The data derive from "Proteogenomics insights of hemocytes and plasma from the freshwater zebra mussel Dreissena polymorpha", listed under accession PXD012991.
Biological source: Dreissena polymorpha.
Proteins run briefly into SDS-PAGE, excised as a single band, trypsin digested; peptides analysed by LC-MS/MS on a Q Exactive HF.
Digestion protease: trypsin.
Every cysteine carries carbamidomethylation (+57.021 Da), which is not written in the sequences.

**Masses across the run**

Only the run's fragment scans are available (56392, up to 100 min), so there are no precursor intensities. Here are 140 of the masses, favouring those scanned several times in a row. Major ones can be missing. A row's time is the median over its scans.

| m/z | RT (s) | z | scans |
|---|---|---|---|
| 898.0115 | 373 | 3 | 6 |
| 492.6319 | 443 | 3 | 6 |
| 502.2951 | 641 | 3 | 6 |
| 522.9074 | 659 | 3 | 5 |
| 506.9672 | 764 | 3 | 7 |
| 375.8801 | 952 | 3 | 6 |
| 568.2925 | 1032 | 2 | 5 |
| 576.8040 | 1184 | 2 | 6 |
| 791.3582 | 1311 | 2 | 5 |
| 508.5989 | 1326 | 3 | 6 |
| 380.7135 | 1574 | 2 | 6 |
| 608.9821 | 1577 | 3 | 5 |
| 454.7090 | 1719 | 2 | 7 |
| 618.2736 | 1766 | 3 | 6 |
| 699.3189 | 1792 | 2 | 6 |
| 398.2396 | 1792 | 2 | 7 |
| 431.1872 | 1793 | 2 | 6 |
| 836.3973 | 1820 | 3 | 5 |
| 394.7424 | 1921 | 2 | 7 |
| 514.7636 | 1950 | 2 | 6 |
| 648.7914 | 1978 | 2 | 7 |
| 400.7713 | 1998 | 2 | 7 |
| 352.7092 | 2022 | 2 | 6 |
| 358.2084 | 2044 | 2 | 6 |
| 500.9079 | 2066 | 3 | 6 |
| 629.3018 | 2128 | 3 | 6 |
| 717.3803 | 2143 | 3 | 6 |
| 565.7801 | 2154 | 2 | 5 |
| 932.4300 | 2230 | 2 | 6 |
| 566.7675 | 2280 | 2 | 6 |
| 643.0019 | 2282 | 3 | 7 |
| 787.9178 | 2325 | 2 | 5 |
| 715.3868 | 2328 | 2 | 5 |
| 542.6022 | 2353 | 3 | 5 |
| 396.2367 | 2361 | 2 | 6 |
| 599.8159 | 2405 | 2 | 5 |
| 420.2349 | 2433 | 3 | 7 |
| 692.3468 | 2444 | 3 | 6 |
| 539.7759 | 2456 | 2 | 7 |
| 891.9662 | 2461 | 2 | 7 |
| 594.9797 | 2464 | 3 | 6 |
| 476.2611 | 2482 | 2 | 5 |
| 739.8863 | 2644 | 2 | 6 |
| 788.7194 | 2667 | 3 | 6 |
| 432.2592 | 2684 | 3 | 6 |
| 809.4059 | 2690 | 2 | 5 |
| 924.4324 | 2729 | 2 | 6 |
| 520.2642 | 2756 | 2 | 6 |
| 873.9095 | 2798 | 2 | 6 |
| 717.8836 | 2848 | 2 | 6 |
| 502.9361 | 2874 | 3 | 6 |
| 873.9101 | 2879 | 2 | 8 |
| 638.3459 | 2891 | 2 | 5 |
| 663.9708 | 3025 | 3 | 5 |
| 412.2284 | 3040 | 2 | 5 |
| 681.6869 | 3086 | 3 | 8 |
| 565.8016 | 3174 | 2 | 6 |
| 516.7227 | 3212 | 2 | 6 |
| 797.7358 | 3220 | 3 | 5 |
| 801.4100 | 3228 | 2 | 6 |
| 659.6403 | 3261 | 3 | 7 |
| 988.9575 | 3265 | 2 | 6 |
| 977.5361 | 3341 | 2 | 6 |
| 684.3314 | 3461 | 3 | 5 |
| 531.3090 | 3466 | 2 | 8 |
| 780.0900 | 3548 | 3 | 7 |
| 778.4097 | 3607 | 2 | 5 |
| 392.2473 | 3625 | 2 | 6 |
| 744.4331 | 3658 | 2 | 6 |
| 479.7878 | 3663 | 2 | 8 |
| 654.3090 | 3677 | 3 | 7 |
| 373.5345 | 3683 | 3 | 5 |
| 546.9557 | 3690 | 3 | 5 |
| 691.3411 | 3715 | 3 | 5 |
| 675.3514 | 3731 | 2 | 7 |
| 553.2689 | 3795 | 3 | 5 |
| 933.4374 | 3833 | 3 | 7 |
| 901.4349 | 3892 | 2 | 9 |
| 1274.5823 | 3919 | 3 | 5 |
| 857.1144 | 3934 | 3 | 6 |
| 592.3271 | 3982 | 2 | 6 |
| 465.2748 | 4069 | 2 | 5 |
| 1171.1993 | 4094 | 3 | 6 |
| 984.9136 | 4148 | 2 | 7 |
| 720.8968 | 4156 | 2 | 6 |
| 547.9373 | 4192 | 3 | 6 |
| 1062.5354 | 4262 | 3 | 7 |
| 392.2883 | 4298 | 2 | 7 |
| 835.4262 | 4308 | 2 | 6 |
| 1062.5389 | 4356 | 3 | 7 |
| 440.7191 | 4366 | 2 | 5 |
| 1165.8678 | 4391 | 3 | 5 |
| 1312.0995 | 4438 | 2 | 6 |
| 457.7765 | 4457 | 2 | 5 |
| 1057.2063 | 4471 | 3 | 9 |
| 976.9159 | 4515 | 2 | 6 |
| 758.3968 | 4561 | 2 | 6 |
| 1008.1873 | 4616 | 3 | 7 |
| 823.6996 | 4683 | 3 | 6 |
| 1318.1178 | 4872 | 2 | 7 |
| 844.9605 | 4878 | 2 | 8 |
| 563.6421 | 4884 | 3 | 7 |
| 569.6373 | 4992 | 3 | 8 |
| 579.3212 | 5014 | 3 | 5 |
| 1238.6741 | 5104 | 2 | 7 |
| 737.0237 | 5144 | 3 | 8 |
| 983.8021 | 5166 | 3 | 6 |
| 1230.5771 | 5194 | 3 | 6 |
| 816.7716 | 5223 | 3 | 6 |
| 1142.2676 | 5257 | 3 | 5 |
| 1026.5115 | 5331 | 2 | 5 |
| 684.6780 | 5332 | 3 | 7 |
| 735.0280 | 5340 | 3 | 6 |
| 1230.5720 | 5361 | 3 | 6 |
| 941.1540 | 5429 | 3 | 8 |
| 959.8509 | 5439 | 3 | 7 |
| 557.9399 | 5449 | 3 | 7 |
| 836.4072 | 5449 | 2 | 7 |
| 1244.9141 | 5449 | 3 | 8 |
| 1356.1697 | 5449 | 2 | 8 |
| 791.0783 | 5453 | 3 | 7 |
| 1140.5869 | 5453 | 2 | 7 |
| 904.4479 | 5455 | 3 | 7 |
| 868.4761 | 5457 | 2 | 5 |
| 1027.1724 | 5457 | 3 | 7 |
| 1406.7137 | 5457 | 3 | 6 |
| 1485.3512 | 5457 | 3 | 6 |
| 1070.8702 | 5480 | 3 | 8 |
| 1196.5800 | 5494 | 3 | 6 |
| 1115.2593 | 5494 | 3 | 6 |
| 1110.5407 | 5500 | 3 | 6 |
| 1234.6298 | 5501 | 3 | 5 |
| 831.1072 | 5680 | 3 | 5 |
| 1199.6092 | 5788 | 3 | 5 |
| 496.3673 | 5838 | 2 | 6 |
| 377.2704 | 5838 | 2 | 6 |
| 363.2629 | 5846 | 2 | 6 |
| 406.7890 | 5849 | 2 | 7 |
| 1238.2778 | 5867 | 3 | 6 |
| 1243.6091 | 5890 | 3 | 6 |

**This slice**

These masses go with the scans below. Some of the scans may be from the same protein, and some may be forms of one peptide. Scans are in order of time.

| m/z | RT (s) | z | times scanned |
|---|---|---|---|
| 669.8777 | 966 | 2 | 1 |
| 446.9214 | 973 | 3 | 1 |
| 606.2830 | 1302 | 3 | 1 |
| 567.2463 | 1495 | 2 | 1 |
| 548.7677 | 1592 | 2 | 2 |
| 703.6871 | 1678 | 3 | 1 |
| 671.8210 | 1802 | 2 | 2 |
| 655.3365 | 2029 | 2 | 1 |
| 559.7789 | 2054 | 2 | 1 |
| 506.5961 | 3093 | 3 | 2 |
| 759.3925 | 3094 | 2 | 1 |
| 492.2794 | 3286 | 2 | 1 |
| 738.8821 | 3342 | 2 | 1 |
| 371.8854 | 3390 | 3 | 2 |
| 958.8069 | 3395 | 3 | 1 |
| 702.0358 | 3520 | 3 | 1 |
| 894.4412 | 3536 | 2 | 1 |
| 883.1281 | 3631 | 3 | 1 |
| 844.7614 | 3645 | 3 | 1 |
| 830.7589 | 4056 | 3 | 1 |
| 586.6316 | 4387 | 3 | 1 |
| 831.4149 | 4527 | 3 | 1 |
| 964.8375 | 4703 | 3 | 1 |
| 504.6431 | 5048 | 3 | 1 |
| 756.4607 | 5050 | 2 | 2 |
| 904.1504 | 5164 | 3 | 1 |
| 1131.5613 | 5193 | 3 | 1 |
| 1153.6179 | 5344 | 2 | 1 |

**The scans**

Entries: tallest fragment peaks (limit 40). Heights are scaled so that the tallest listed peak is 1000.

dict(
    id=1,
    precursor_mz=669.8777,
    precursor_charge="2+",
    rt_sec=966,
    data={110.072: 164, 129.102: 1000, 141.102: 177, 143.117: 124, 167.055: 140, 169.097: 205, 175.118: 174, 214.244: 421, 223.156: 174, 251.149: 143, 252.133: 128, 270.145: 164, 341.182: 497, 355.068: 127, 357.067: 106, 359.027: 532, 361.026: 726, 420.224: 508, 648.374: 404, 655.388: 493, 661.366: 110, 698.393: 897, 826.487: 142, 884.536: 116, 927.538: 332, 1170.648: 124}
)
Annotated peaks:
ion	m/z
a2	141.102
b2	169.097
y1	175.118
b3-H2O	252.133
b3	270.145
b4	341.182
precursor-NH3++	661.366
y6	698.393
y7	826.487
y8	927.538
y11	1170.648
Putative peptide: APTAATKPK(carb)APSR
P(correct): 0.55
Lower-ranked matches: APTAATK(carb)PKAPSR, 0.25
Same sequence; the site is what is uncertain.
Source protein: Large ribosomal subunit protein eL6 (DPMN_010615, A0A9D4RZ92)

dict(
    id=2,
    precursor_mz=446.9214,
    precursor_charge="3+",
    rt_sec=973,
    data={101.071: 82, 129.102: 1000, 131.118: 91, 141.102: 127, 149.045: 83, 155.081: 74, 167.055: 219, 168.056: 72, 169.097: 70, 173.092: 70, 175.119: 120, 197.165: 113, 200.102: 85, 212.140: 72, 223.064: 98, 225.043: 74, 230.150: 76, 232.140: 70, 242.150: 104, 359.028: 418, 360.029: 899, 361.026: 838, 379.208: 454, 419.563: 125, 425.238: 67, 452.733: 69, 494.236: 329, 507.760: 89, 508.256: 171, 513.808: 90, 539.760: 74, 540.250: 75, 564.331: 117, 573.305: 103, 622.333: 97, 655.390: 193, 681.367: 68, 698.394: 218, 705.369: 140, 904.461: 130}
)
Annotated peaks:
ion	m/z
a2	141.102
b2	169.097
y1	175.119
a3	242.150
y6-NH3	681.367
y6	698.394
Putative peptide: APTAATKPK(carb)APSR
P(correct): 0.25
Lower-ranked matches: (carb)-APTAATKPKAPSR, 0.10
Same sequence; the site is what is uncertain.
Source protein: Large ribosomal subunit protein eL6 (DPMN_010615, A0A9D4RZ92), if the peptide is right

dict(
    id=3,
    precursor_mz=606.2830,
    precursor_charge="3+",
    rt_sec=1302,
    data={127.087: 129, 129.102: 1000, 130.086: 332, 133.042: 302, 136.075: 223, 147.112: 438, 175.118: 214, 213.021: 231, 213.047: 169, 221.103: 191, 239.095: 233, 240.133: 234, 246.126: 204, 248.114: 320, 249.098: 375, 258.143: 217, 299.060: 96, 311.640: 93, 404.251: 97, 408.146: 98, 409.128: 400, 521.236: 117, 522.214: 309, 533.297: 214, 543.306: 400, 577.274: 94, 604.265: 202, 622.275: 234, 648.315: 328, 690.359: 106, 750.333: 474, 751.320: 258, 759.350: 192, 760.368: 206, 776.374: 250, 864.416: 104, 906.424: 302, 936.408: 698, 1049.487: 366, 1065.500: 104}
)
Annotated peaks:
ion	m/z
y1-H2O	129.102
y1-NH3	130.086
C(cam) immonium	133.042
y1	147.112
b2-H2O	248.114
b2-NH3	249.098
y2-H2O	258.143
b5-H2O++	311.640
y3	404.251
b3-H2O	408.146
b3-NH3	409.128
b8++	521.236
b4-NH3	522.214
y4	533.297
b5-H2O	622.275
y5	648.315
b6-H2O	750.333
b6-NH3	751.320
y6-NH3	759.350
y6	776.374
b7-NH3	864.416
y7	936.408
y8	1049.487
Putative peptide: QHCLTQICQDEKEK
P(correct): 0.99
Source protein: Mitochondria-eating protein C-terminal domain-containing protein (DPMN_116821, A0A9D4KNQ1)

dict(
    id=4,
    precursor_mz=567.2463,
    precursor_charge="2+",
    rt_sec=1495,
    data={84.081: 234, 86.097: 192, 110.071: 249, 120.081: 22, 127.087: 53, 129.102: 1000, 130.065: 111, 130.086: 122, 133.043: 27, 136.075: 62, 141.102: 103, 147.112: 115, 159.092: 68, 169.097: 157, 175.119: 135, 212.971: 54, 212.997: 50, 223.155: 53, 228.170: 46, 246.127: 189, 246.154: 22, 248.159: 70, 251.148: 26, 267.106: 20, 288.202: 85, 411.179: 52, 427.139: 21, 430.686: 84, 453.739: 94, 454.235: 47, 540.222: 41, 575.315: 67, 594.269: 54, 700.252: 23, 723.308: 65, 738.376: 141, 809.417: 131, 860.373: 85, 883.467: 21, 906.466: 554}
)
Annotated peaks:
ion	m/z
K-NH3 immonium	84.081
L/I immonium	86.097
H immonium	110.071
y1-H2O	129.102
y1-NH3	130.086
a1	133.043
y1	147.112
W immonium	159.092
a2	246.127
y2	248.159
b3	411.179
int. HEC	427.139
y6++	430.686
b4	540.222
y4	594.269
b5	700.252
y5	723.308
y6	860.373
Putative peptide: CLHECWTK
P(correct): 0.99
Source protein: Mitochondria-eating protein C-terminal domain-containing protein (DPMN_116821, A0A9D4KNQ1)

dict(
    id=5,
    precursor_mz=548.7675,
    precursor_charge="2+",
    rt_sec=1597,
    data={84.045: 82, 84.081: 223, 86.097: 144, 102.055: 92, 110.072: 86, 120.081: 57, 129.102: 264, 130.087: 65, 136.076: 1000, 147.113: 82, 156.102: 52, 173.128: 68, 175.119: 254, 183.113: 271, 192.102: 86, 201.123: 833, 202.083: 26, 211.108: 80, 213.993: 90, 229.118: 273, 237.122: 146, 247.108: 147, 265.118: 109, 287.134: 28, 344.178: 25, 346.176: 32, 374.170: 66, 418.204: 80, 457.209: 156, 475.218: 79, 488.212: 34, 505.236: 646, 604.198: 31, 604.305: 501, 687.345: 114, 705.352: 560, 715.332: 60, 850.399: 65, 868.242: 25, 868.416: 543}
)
Annotated peaks:
ion	m/z
E-H2O immonium	84.045
a1	102.055
Y immonium	136.076
y1	175.119
a2	201.123
int. SN	202.083
b2-H2O	211.108
b2	229.118
int. YT-CO	237.122
int. YT-H2O	247.108
int. YT	265.118
y2-NH3	287.134
y6-H2O++	344.178
b3-H2O	374.170
y3	418.204
b4-H2O	475.218
y4-NH3	488.212
y4	505.236
y5	604.305
y6-H2O	687.345
y6	705.352
y7-H2O	850.399
y7	868.416
Putative peptide: EVYTVSNER
P(correct): 0.99
Source protein: Large ribosomal subunit protein eL6 (DPMN_010615, A0A9D4RZ92)

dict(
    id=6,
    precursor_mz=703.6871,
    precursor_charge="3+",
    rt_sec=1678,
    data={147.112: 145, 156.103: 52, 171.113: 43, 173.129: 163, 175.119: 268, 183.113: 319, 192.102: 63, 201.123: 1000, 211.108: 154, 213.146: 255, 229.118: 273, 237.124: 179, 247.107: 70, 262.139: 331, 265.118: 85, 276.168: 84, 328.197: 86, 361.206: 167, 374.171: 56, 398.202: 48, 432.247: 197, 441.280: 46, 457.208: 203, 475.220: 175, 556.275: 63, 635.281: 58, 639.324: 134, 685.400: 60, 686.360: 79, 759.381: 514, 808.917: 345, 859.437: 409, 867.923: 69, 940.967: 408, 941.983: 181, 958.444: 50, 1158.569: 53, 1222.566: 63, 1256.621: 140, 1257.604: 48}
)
Annotated peaks:
ion	m/z
y1	147.112
int. VA	171.113
a2	201.123
b2-H2O	211.108
b2	229.118
int. YT-CO	237.124
int. YT-H2O	247.107
y2	262.139
int. YT	265.118
y3	361.206
b3-H2O	374.171
y4	432.247
b4-H2O	475.220
y13++	759.381
y14++	808.917
y15++	859.437
y16++	940.967
Putative peptide: EVYTVSNERKEDQVAVDK
P(correct): 0.90
Source protein: Large ribosomal subunit protein eL6 (DPMN_010615, A0A9D4RZ92)

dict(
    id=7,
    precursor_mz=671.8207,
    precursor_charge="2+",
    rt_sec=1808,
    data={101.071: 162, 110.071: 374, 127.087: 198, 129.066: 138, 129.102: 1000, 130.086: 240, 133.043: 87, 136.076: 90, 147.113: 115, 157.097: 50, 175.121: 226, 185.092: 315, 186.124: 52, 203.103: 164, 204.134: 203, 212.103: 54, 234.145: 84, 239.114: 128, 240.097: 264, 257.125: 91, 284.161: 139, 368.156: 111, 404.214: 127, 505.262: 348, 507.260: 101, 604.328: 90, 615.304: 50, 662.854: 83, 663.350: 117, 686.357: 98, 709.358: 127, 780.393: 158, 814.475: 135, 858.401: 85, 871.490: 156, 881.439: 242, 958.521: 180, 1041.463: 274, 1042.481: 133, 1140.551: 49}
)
Annotated peaks:
ion	m/z
y1-H2O	129.102
y1-NH3	130.086
C(cam) immonium	133.043
y1	147.113
b2-H2O	185.092
b2	203.103
y2	234.145
b3-H2O	284.161
y4	507.260
y6	709.358
y7	780.393
y8	881.439
y9	1041.463
y10	1140.551
Putative peptide: TTVCTATTCISK
P(correct): 0.99
Source protein: Uncharacterized protein (DPMN_000798, A0A9D4RSC7)

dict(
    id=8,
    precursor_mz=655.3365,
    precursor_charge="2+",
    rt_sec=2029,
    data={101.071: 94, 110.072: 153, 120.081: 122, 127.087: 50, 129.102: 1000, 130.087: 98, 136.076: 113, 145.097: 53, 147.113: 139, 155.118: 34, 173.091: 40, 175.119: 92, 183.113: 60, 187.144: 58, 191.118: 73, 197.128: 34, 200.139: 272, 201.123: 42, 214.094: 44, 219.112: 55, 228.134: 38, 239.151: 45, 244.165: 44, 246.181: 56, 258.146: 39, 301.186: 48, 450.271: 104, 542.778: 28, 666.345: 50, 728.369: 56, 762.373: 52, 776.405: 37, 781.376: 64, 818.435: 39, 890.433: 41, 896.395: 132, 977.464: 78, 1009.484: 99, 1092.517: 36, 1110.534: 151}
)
Annotated peaks:
ion	m/z
F immonium	120.081
y1-H2O	129.102
y1-NH3	130.087
y1	147.113
b2-NH3	183.113
b2	200.139
y2	246.181
b3	301.186
y4	450.271
y6	666.345
y7	781.376
y8	896.395
y9	1009.484
y10-H2O	1092.517
y10	1110.534
Putative peptide: AKTIDDTDGFVK
P(correct): 0.99
Source protein: Dihydrolipoyl dehydrogenase (DPMN_117738, A0A9D4GJK4)

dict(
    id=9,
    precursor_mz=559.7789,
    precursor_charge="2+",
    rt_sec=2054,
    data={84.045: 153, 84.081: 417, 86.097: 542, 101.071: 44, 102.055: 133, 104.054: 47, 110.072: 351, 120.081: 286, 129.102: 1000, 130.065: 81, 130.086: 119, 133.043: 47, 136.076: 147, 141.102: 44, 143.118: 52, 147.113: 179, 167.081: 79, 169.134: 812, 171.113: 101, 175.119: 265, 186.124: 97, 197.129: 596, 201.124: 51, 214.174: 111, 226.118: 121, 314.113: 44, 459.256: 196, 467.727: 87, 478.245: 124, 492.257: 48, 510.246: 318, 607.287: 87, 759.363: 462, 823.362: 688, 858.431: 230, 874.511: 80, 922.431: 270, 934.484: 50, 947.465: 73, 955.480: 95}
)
Annotated peaks:
ion	m/z
E-H2O immonium	84.045
L/I immonium	86.097
E immonium	102.055
M immonium	104.054
int. LG-CO	143.118
a2	169.134
int. LG	171.113
y1	175.119
b2	197.129
y9-CH4SO++	478.245
y4	492.257
y9++	510.246
y5	607.287
y7-CH4SO	759.363
y7	823.362
y8-CH4SO	858.431
y8	922.431
y9-CH4SO	955.480
Putative peptide: VPVSEDM(ox)LGR
P(correct): 0.99
Source protein: Vacuolar proton pump subunit B (DPMN_165853, A0A9D4EXM6)

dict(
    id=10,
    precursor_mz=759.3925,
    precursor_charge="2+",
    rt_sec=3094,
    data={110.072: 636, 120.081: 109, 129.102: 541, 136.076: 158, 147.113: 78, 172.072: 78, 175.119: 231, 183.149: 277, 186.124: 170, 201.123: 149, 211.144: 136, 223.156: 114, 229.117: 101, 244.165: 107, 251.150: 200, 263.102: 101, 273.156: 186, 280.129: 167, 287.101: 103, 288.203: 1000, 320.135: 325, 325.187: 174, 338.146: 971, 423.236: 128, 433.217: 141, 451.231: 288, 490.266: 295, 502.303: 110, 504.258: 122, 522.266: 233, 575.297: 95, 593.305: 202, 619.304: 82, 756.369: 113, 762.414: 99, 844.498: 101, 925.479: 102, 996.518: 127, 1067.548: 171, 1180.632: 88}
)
Annotated peaks:
ion	m/z
H immonium	110.072
F immonium	120.081
Y immonium	136.076
int. PI-CO	183.149
int. GK	186.124
int. PI	211.144
int. HL-CO	223.156
int. HL	251.150
y2-NH3	263.102
int. SGK	273.156
y2	280.129
b3-H2O	320.135
int. PIN	325.187
b3	338.146
a4	423.236
b4-H2O	433.217
b4	451.231
y4	490.266
b5-H2O	504.258
b5	522.266
b6-H2O	575.297
b6	593.305
b7	756.369
y7	762.414
y8	925.479
y9	996.518
y10	1067.548
y11	1180.632
Putative peptide: EAHLAAYSGKPINF
P(correct): 0.99
Source protein: Dihydrolipoyl dehydrogenase (DPMN_117738, A0A9D4GJK4)

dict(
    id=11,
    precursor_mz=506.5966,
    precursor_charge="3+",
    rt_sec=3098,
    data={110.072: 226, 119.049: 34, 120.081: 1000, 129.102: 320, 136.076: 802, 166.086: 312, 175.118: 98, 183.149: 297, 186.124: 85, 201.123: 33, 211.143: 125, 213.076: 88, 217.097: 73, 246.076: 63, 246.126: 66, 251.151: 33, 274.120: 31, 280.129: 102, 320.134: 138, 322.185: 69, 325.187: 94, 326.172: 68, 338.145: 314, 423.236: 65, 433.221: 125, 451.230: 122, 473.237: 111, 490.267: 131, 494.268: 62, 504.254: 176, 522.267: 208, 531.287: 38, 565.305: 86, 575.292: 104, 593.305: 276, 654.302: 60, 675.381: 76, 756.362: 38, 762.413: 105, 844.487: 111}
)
Same neutral mass as scan 10, in a different charge state and at about the same time. Shared peaks include scan 10's b3, b4, b5, b6, b7, y2, y4 and y7.
Annotated peaks:
ion	m/z
H immonium	110.072
F immonium	120.081
Y immonium	136.076
y1	166.086
int. PI-CO	183.149
int. GK	186.124
int. PI	211.143
int. HL	251.151
y2	280.129
b3-H2O	320.134
int. AHL	322.185
int. PIN	325.187
b3	338.145
a4	423.236
b4-H2O	433.221
b4	451.230
y4-NH3	473.237
y4	490.267
a5	494.268
b5-H2O	504.254
b5	522.267
a6	565.305
b6-H2O	575.292
b6	593.305
y6	675.381
b7	756.362
y7	762.413
Putative peptide: EAHLAAYSGKPINF
P(correct): 0.99
Source protein: Dihydrolipoyl dehydrogenase (DPMN_117738, A0A9D4GJK4)

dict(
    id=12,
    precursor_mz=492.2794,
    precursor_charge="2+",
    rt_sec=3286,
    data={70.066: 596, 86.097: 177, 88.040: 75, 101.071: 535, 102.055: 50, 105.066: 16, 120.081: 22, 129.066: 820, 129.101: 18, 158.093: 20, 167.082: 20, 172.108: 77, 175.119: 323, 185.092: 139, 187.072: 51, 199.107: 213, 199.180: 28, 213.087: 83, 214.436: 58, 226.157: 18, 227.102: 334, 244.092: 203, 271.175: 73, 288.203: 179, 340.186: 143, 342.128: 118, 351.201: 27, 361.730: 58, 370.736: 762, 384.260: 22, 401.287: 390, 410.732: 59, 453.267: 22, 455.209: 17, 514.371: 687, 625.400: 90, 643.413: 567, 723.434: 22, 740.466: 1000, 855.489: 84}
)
Annotated peaks:
ion	m/z
P immonium	70.066
L/I immonium	86.097
D immonium	88.040
a2	101.071
E immonium	102.055
b2	129.066
y1-NH3	158.093
y1	175.119
int. DP-CO	185.092
int. AD	187.072
int. PE-CO	199.107
int. DP	213.087
int. PE	227.102
b3	244.092
y2-NH3	271.175
y2	288.203
int. PEI	340.186
int. DPE	342.128
y6-H2O++	361.730
y6++	370.736
y3-NH3	384.260
y3	401.287
int. PEIL	453.267
y4	514.371
y5-H2O	625.400
y5	643.413
y6-NH3	723.434
y6	740.466
y7	855.489
Putative peptide: GADPEILLR
P(correct): 0.99
Source protein: Uncharacterized protein (DPMN_035212, A0A9D4RMP5)

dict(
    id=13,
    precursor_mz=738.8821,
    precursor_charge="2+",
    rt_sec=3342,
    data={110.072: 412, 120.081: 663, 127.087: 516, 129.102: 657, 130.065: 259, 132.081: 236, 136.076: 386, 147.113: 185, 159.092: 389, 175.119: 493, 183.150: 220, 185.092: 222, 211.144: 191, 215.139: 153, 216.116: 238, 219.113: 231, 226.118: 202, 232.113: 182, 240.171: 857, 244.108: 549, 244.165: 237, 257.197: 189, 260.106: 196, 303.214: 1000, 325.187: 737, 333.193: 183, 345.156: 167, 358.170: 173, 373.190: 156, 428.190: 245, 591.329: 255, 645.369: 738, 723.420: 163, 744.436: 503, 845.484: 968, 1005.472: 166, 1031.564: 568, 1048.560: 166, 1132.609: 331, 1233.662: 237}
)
Annotated peaks:
ion	m/z
W immonium	159.092
y1	175.119
a2	216.116
b2	244.108
y2	303.214
b3	345.156
b4-H2O	428.190
y6	645.369
y7	744.436
y8	845.484
y9	1031.564
y10	1132.609
y11	1233.662
Putative peptide: GWTTWTVGAVDKR
P(correct): 0.99
Source protein: Uncharacterized protein (DPMN_035212, A0A9D4RMP5)

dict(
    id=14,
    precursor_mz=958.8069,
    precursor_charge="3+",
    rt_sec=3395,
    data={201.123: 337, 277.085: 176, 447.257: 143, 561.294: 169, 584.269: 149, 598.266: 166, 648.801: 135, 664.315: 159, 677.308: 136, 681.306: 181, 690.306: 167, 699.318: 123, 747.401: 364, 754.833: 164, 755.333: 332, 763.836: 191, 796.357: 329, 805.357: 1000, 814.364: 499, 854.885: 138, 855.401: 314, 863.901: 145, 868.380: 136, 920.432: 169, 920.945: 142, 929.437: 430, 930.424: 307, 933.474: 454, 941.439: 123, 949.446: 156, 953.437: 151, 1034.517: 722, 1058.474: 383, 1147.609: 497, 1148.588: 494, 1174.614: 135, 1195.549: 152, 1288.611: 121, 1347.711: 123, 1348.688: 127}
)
Annotated peaks:
ion	m/z
a2	201.123
y4	447.257
y5	561.294
b10++	598.266
b11++	648.801
b12-H2O++	690.306
b12++	699.318
y7	747.401
b13-H2O++	754.833
b13-NH3++	755.333
b13++	763.836
b14-H2O++	805.357
b14++	814.364
b15-H2O++	854.885
b15-NH3++	855.401
b15++	863.901
b16++	920.432
b8	929.437
y8	933.474
y9	1034.517
b9	1058.474
y10	1147.609
b10	1195.549
y12	1347.711
Putative peptide: EVNVDRTDEHTTETVITWSVNSNVK as its M+1 isotope
P(correct): 0.99
Source protein: Uncharacterized protein (DPMN_000798, A0A9D4RSC7)

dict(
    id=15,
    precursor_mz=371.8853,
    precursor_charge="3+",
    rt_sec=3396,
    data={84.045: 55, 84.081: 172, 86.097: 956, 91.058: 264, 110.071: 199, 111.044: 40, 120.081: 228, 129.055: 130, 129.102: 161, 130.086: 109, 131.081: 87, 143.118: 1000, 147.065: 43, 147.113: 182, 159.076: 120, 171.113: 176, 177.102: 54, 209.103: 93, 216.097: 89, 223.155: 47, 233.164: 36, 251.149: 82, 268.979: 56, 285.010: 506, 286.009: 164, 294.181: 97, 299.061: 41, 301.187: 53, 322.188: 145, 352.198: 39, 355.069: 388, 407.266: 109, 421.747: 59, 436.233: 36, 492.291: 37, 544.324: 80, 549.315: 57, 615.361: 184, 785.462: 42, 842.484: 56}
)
Annotated peaks:
ion	m/z
K-NH3 immonium	84.081
L/I immonium	86.097
H immonium	110.071
F immonium	120.081
y1-H2O	129.102
y1-NH3	130.086
int. TG-CO	131.081
a2	143.118
y1	147.113
int. TG	159.076
b2	171.113
int. AH	209.103
int. TGG	216.097
int. HL-CO	223.155
int. HL	251.149
y2	294.181
int. IAH	322.188
y3	407.266
y8++	421.747
y4	544.324
y5	615.361
y7	785.462
y8	842.484
Putative peptide: GLTGGIAHLFK
P(correct): 0.99
Source protein: Dihydrolipoyl dehydrogenase (DPMN_117738, A0A9D4GJK4)

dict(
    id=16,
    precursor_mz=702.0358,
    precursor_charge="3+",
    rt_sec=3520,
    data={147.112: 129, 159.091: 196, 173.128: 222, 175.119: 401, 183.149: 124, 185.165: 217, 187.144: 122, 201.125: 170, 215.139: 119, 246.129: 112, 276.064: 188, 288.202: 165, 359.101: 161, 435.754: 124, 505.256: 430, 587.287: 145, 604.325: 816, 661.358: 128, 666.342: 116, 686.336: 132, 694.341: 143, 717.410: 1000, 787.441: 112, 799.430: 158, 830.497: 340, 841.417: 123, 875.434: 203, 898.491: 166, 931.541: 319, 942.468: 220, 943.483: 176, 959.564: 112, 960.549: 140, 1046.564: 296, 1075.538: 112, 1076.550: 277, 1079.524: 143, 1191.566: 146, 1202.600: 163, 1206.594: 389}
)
Annotated peaks:
ion	m/z
y1	175.119
int. TL-CO	187.144
int. TL	215.139
int. CD	276.064
y4	505.256
b10++	587.287
y5	604.325
b6	686.336
b12++	694.341
y6	717.410
b7	799.430
y7	830.497
b8	898.491
y8	931.541
y9	1046.564
y10	1206.594
Putative peptide: NGKKEELVCDTLLVCIGR
P(correct): 0.99
Source protein: Dihydrolipoyl dehydrogenase (DPMN_117738, A0A9D4GJK4)

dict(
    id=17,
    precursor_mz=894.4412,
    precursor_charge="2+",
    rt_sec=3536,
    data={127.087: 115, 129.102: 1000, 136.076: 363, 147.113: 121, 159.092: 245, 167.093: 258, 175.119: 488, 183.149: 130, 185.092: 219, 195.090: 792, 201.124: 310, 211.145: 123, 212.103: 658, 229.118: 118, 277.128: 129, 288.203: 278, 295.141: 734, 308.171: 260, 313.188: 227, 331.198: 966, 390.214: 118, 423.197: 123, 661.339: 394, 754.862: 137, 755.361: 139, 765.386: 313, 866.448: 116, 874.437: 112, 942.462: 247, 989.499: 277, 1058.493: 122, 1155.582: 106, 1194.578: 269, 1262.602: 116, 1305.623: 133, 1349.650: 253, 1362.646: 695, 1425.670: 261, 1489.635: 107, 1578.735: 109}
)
Annotated peaks:
ion	m/z
y1-H2O	129.102
y1	147.113
b2	212.103
b3-H2O	295.141
y3-H2O	313.188
y3	331.198
y6	661.339
y8	874.437
y12	1305.623
y13	1362.646
Putative peptide: NPTLGGTCLNVGCIPSK
P(correct): 0.90
Source protein: Dihydrolipoyl dehydrogenase (DPMN_117738, A0A9D4GJK4)

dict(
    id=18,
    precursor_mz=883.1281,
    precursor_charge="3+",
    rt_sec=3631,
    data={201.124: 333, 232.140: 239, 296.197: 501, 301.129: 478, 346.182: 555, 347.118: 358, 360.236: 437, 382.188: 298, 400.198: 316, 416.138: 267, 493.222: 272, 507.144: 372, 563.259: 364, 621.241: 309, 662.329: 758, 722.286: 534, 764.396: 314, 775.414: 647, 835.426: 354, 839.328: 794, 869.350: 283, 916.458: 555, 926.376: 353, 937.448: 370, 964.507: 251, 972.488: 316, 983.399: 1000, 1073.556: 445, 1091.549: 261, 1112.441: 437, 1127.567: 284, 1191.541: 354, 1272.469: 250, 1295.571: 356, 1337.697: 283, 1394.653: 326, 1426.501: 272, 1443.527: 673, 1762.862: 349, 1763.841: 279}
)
Annotated peaks:
ion	m/z
b2	201.124
b3-H2O	296.197
y3	360.236
y7	764.396
y8	835.426
y17-NH3++	937.448
y9	972.488
y11	1295.571
y12	1394.653
y16	1762.862
Putative peptide: ISLVTEIQPATVVCYHATTSDGKR as its M+1 isotope
P(correct): 0.90
Source protein: Uncharacterized protein (DPMN_035212, A0A9D4RMP5)

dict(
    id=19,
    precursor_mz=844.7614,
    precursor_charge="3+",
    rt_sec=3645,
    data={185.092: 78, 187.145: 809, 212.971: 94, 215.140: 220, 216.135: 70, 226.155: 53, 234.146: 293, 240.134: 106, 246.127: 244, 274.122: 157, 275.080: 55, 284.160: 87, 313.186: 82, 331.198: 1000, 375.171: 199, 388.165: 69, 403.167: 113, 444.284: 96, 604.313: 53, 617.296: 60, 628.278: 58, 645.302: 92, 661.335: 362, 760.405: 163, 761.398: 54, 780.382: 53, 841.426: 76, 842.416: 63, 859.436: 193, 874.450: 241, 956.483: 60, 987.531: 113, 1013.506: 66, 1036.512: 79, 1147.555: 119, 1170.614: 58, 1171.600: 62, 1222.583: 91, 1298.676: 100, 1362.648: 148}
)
Compared with scan 17, the neutral mass is about 744.39 Da heavier. Recurring here: scan 17's y3, y6, y8 and y13. Moved by the same mass: that scan's b2 to 956.483 (b8 here).
Annotated peaks:
ion	m/z
int. PS	185.092
a2	187.145
b2	215.140
y2-H2O	216.135
y2	234.146
int. IC-CO	246.127
int. IC	274.122
y3-H2O	313.186
y3	331.198
b3	375.171
int. CLN	388.165
int. CIE	403.167
y4	444.284
y5	604.313
b5	617.296
y6	661.335
y7	760.405
y15-NH3++	780.382
b7-H2O	841.426
b7-NH3	842.416
b7	859.436
y8	874.450
b8	956.483
y9	987.531
y10	1147.555
b10	1170.614
y13	1362.648
Putative peptide: TICIEKNPTLGGTCLNVGCIPSK
P(correct): 0.99
Source protein: Dihydrolipoyl dehydrogenase (DPMN_117738, A0A9D4GJK4)

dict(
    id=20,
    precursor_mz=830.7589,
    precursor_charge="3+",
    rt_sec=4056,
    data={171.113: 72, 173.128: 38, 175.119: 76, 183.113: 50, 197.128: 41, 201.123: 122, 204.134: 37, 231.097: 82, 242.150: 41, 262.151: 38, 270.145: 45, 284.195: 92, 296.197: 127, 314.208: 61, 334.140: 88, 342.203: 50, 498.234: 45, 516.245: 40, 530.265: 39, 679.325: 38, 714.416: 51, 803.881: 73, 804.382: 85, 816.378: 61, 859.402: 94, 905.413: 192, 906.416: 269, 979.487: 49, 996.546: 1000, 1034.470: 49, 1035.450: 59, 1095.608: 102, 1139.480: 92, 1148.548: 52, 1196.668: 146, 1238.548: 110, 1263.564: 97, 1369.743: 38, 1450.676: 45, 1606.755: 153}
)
Annotated peaks:
ion	m/z
a2	173.128
b2-H2O	183.113
b2	201.123
y2	204.134
int. PAT	270.145
b3-H2O	296.197
b3	314.208
y7	679.325
y15++	803.881
y15++ M+1	804.382
y8	816.378
y16-NH3++	859.402
y10	1139.480
y11	1238.548
y15	1606.755
Putative peptide: ISLVTEIQPATVVCYHATTSDGK
P(correct): 0.90
Source protein: Uncharacterized protein (DPMN_035212, A0A9D4RMP5)

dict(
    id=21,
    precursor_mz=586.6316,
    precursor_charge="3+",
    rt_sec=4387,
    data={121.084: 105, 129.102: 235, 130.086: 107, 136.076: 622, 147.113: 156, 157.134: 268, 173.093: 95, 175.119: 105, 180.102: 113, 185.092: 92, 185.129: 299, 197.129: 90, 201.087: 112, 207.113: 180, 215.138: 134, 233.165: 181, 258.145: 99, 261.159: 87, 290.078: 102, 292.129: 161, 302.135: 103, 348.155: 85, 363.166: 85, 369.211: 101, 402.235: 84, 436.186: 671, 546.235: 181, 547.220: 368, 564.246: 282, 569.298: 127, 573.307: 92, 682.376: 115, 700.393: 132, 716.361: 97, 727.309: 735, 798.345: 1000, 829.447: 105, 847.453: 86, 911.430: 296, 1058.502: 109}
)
Annotated peaks:
ion	m/z
y1-H2O	129.102
y1-NH3	130.086
Y immonium	136.076
y1	147.113
a2	157.134
int. TA	173.093
b2	185.129
int. LT-H2O	197.129
int. AE	201.087
int. LT	215.138
int. FL-CO	233.165
y2-H2O	258.145
int. FL	261.159
int. YQ	292.129
int. TAE	302.135
int. AEF	348.155
int. AYQ	363.166
y3	436.186
y4-H2O	546.235
y4-NH3	547.220
y4	564.246
b7-H2O	682.376
b7	700.393
y5	727.309
y6	798.345
b8-H2O	829.447
b8	847.453
y7	911.430
y8	1058.502
Putative peptide: IALTTAEFLAYQCEK
P(correct): 0.99
Source protein: Vacuolar proton pump subunit B (DPMN_165853, A0A9D4EXM6)

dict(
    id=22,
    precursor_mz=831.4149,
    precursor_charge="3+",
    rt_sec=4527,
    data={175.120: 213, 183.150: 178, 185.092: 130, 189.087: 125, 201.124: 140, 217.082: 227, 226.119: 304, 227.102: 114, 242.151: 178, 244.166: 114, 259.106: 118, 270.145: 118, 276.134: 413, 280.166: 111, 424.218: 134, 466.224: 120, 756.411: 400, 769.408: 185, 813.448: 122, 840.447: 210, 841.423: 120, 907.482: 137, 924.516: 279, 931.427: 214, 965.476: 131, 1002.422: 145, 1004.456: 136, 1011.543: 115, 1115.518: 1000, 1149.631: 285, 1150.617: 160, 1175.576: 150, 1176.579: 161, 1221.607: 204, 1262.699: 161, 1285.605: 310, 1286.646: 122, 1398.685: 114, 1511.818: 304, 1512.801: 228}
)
Annotated peaks:
ion	m/z
b2-NH3	259.106
b2	276.134
y7	769.408
y8	840.447
y18++	965.476
y12-CH4SO	1221.607
y12	1285.605
y13	1398.685
Putative peptide: FQTSVPSIYAIGDCIAGPM(ox)LAHK
P(correct): 0.90
Source protein: Dihydrolipoyl dehydrogenase (DPMN_117738, A0A9D4GJK4)

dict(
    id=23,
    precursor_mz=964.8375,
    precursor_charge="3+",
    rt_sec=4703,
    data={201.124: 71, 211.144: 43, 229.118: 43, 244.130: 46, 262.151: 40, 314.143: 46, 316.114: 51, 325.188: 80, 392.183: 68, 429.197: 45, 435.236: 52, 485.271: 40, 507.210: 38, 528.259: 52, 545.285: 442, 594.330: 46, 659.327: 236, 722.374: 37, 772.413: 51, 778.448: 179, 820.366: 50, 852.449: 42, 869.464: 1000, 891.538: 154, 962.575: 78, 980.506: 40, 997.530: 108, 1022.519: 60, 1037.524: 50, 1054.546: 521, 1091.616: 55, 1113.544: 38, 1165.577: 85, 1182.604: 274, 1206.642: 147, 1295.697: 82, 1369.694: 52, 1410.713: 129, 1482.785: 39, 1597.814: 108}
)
Annotated peaks:
ion	m/z
int. ID-CO	201.124
int. PI	211.144
int. ID	229.118
int. DK	244.130
y2	262.151
int. AED	316.114
int. PIN	325.188
int. DYL	392.183
int. LAED	429.197
y7++	435.236
b5	485.271
int. DYLD	507.210
y4-NH3	528.259
y4	545.285
y5	659.327
y6	772.413
b8	778.448
y7	869.464
b9	891.538
b10	962.575
y8-NH3	980.506
y8	997.530
y9-NH3	1037.524
y9	1054.546
b11	1091.616
y10-NH3	1165.577
y10	1182.604
b12	1206.642
y11	1295.697
b13	1369.694
y12	1410.713
b14	1482.785
b15	1597.814
Putative peptide: AIDKGPPVLAEDYLDIQGQPINPWSR
P(correct): 0.99
Source protein: Vacuolar proton pump subunit B (DPMN_165853, A0A9D4EXM6)

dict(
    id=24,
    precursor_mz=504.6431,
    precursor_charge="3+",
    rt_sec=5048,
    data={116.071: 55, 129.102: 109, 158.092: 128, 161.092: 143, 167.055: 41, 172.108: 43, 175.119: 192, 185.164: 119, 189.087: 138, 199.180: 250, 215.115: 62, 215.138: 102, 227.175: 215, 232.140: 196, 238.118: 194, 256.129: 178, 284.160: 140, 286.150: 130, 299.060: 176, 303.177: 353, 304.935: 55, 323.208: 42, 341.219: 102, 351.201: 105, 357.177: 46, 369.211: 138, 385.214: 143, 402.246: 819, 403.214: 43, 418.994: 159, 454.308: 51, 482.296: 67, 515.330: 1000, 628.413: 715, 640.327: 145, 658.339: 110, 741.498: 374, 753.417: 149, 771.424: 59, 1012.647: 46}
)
Annotated peaks:
ion	m/z
y1-NH3	158.092
a2	161.092
y1	175.119
b2	189.087
int. IL-CO	199.180
y2-NH3	215.115
int. IT	215.138
int. IL	227.175
y2	232.140
int. TPG-H2O	238.118
int. TPG	256.129
b3-H2O	284.160
y3-NH3	286.150
y3	303.177
int. LVAG	341.219
int. TPGT	357.177
int. ITPG	369.211
y4	402.246
b4	403.214
int. PGTIL	482.296
y5	515.330
y6	628.413
b7-H2O	640.327
b7	658.339
y7	741.498
b8-H2O	753.417
b8	771.424
y10	1012.647
Putative peptide: TSITPGTILILVAGR
P(correct): 0.99
Source protein: Large ribosomal subunit protein eL6 (DPMN_010615, A0A9D4RZ92)

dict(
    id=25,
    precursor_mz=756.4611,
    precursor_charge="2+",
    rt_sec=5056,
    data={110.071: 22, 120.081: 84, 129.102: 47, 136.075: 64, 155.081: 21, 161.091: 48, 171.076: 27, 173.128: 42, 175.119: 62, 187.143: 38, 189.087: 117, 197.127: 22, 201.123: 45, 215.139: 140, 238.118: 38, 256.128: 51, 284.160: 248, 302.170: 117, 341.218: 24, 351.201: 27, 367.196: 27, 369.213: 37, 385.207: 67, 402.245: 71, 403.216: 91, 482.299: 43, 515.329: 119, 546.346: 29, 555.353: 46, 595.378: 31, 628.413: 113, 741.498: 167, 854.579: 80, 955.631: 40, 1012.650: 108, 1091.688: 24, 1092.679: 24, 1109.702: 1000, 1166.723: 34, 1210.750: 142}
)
Same neutral mass as scan 24, at another charge and at about the same time. Shared peaks include scan 24's b2, b4, y1, y4, y5, y6, y7 and y10.
Annotated peaks:
ion	m/z
int. PG	155.081
a2	161.091
b2-H2O	171.076
int. SI-CO	173.128
y1	175.119
int. IT-CO	187.143
b2	189.087
int. IT-H2O	197.127
int. SI	201.123
int. IT	215.139
int. TPG-H2O	238.118
int. TPG	256.128
b3-H2O	284.160
b3	302.170
int. LVAG	341.218
int. ITPG	369.213
b4-H2O	385.207
y4	402.245
b4	403.216
int. PGTIL	482.299
y5	515.329
y11-H2O++	546.346
y11++	555.353
int. PGTILI	595.378
y6	628.413
y7	741.498
y8	854.579
y9	955.631
y10	1012.650
y11-H2O	1091.688
y11	1109.702
y12	1210.750
Putative peptide: TSITPGTILILVAGR
P(correct): 0.99
Source protein: Large ribosomal subunit protein eL6 (DPMN_010615, A0A9D4RZ92)

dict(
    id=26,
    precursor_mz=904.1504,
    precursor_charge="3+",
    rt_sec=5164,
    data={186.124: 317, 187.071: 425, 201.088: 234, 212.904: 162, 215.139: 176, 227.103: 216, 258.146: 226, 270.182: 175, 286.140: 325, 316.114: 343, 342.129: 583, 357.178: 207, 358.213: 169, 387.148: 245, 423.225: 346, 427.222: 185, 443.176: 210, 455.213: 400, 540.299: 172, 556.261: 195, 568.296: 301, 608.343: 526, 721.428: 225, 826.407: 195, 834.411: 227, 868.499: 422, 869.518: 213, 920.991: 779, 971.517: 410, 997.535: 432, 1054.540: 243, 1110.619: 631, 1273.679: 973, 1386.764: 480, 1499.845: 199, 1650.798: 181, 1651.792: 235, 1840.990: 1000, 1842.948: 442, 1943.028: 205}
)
Annotated peaks:
ion	m/z
int. GK	186.124
int. GE	187.071
int. EA	201.088
int. LT	215.139
int. PE	227.103
y2-H2O	258.146
b3	270.182
int. VGE	286.140
int. GEE	316.114
int. PED	342.129
y3	423.225
int. TPED	443.176
int. PEDL	455.213
int. PEDLL	568.296
y5	608.343
y6	721.428
y7	868.499
y15++	920.991
y16++	971.517
y8	997.535
y9	1110.619
y10	1273.679
y11	1386.764
y12	1499.845
y15	1840.990
b17	1842.948
Putative peptide: AVVGEEALTPEDLLYLEFLGKFEK
P(correct): 0.99
Source protein: Vacuolar proton pump subunit B (DPMN_165853, A0A9D4EXM6)

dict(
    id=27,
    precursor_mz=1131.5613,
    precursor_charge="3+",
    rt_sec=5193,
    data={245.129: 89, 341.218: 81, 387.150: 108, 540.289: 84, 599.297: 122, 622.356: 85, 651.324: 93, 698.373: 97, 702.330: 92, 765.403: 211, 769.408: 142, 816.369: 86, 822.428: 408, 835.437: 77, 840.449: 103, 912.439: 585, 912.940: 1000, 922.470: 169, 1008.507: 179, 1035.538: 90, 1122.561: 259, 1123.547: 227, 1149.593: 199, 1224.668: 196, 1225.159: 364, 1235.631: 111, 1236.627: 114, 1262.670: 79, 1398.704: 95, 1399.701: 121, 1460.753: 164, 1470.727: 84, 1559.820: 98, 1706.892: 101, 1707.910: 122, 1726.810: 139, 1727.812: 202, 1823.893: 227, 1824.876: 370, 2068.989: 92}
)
Annotated peaks: no ion series assigned
Putative peptide: unassigned
Seems to contain ions of: IVQEEVAAQQPEPFPPCAYLNWGPGAAFFR, charge 3, m/z 1130.55; its peaks: b3 341.218, y4 540.289, b6 698.373, y7 765.403, b7 769.408, y8 822.428, b8 840.449, y9 1008.507, y11 1235.631, y12 1398.704, y15 1726.810

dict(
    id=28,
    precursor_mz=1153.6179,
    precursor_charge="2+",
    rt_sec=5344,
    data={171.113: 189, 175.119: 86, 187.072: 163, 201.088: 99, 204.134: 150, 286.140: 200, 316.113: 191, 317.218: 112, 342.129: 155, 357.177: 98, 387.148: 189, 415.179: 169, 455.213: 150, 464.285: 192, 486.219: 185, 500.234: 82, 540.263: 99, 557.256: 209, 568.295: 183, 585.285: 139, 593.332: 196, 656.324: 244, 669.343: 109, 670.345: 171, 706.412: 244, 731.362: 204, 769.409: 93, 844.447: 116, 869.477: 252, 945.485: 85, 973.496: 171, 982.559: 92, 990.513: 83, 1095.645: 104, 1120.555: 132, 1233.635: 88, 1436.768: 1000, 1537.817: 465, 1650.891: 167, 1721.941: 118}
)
Compared with scan 26, this peptide measures about 404.21 Da lighter. Shifted by that mass: scan 26's y5 to 204.134 (y2 here), y6 to 317.218 (y3 here), y7 to 464.285 (y4 here), y8 to 593.332 (y5 here), y9 to 706.412 (y6 here).
Annotated peaks:
ion	m/z
b2	171.113
int. GE	187.072
int. EA	201.088
y2	204.134
int. VGE	286.140
int. GEE	316.113
y3	317.218
int. PED	342.129
int. GEEA	387.148
int. VGEE	415.179
int. PEDL	455.213
y4	464.285
int. PEDLL	568.295
b6	585.285
y5	593.332
b7	656.324
y6	706.412
int. PEDLLY	731.362
b8	769.409
y7	869.477
y8	982.559
y17++	990.513
y9	1095.645
y12	1436.768
y13	1537.817
y14	1650.891
y15	1721.941
Putative peptide: AVVGEEALTPEDLLYLEFLGK
P(correct): 0.99
Source protein: Vacuolar proton pump subunit B (DPMN_165853, A0A9D4EXM6)

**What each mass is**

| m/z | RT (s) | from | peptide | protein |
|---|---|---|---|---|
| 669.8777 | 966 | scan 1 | APTAATKPK(carb)APSR (site uncertain) | Large ribosomal subunit protein eL6 (A0A9D4RZ92) |
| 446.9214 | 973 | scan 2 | APTAATKPK(carb)APSR (only a guess) | Large ribosomal subunit protein eL6 (A0A9D4RZ92), if the peptide is right |
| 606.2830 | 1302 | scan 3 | QHCLTQICQDEKEK | Mitochondria-eating protein C-terminal domain-containing protein (A0A9D4KNQ1) |
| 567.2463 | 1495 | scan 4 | CLHECWTK | Mitochondria-eating protein C-terminal domain-containing protein (A0A9D4KNQ1) |
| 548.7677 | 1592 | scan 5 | EVYTVSNER | Large ribosomal subunit protein eL6 (A0A9D4RZ92) |
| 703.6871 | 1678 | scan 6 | EVYTVSNERKEDQVAVDK | Large ribosomal subunit protein eL6 (A0A9D4RZ92) |
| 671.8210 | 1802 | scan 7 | TTVCTATTCISK | Uncharacterized protein (A0A9D4RSC7) |
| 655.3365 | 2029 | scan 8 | AKTIDDTDGFVK | Dihydrolipoyl dehydrogenase (A0A9D4GJK4) |
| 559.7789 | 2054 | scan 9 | VPVSEDM(ox)LGR | Vacuolar proton pump subunit B (A0A9D4EXM6) |
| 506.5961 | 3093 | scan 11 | EAHLAAYSGKPINF | Dihydrolipoyl dehydrogenase (A0A9D4GJK4) |
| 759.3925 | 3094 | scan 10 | EAHLAAYSGKPINF | Dihydrolipoyl dehydrogenase (A0A9D4GJK4) |
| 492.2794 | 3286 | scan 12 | GADPEILLR | Uncharacterized protein (A0A9D4RMP5) |
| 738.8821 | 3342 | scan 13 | GWTTWTVGAVDKR | Uncharacterized protein (A0A9D4RMP5) |
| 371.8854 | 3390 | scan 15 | GLTGGIAHLFK | Dihydrolipoyl dehydrogenase (A0A9D4GJK4) |
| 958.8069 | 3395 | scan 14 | EVNVDRTDEHTTETVITWSVNSNVK as its M+1 isotope | Uncharacterized protein (A0A9D4RSC7) |
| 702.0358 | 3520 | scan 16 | NGKKEELVCDTLLVCIGR | Dihydrolipoyl dehydrogenase (A0A9D4GJK4) |
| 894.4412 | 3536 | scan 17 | NPTLGGTCLNVGCIPSK | Dihydrolipoyl dehydrogenase (A0A9D4GJK4) |
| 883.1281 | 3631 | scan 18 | ISLVTEIQPATVVCYHATTSDGKR as its M+1 isotope | Uncharacterized protein (A0A9D4RMP5) |
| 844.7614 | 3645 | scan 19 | TICIEKNPTLGGTCLNVGCIPSK | Dihydrolipoyl dehydrogenase (A0A9D4GJK4) |
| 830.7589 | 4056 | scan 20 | ISLVTEIQPATVVCYHATTSDGK | Uncharacterized protein (A0A9D4RMP5) |
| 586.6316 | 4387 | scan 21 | IALTTAEFLAYQCEK | Vacuolar proton pump subunit B (A0A9D4EXM6) |
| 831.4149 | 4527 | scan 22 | FQTSVPSIYAIGDCIAGPM(ox)LAHK | Dihydrolipoyl dehydrogenase (A0A9D4GJK4) |
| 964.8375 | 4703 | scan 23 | AIDKGPPVLAEDYLDIQGQPINPWSR | Vacuolar proton pump subunit B (A0A9D4EXM6) |
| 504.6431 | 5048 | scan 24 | TSITPGTILILVAGR | Large ribosomal subunit protein eL6 (A0A9D4RZ92) |
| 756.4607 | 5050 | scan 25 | TSITPGTILILVAGR | Large ribosomal subunit protein eL6 (A0A9D4RZ92) |
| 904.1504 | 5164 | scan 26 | AVVGEEALTPEDLLYLEFLGKFEK | Vacuolar proton pump subunit B (A0A9D4EXM6) |
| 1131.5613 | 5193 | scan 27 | unknown | - |
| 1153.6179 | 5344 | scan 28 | AVVGEEALTPEDLLYLEFLGK | Vacuolar proton pump subunit B (A0A9D4EXM6) |

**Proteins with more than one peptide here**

- Scans 1, 5, 6, 24 and 25: 4 peptides of Large ribosomal subunit protein eL6 (DPMN_010615, A0A9D4RZ92). These scans cover residues 2-14, 65-79 and 161-178 of its 214 residues. Scan 2 may belong here too.
- Scans 3 and 4: 2 peptides of Mitochondria-eating protein C-terminal domain-containing protein (DPMN_116821, A0A9D4KNQ1). These scans cover residues 417-424 and 487-500 of its 588 residues.
- Scans 7 and 14: 2 peptides of Uncharacterized protein (DPMN_000798, A0A9D4RSC7). These scans cover residues 89-100 and 128-152 of its 249 residues.
- Scans 8, 10, 11, 15, 16, 17, 19 and 22: 7 peptides of Dihydrolipoyl dehydrogenase (DPMN_117738, A0A9D4GJK4). These scans cover residues 65-87, 131-141, 295-312, 340-362, 426-437 and 493-506 of its 506 residues.
- Scans 9, 21, 23, 26 and 28: 5 peptides of Vacuolar proton pump subunit B (DPMN_165853, A0A9D4EXM6). These scans cover residues 113-122, 130-155, 270-284 and 430-453 of its 522 residues.
- Scans 12, 13, 18 and 20: 4 peptides of Uncharacterized protein (DPMN_035212, A0A9D4RMP5). These scans cover residues 666-674, 712-724 and 873-896 of its 986 residues.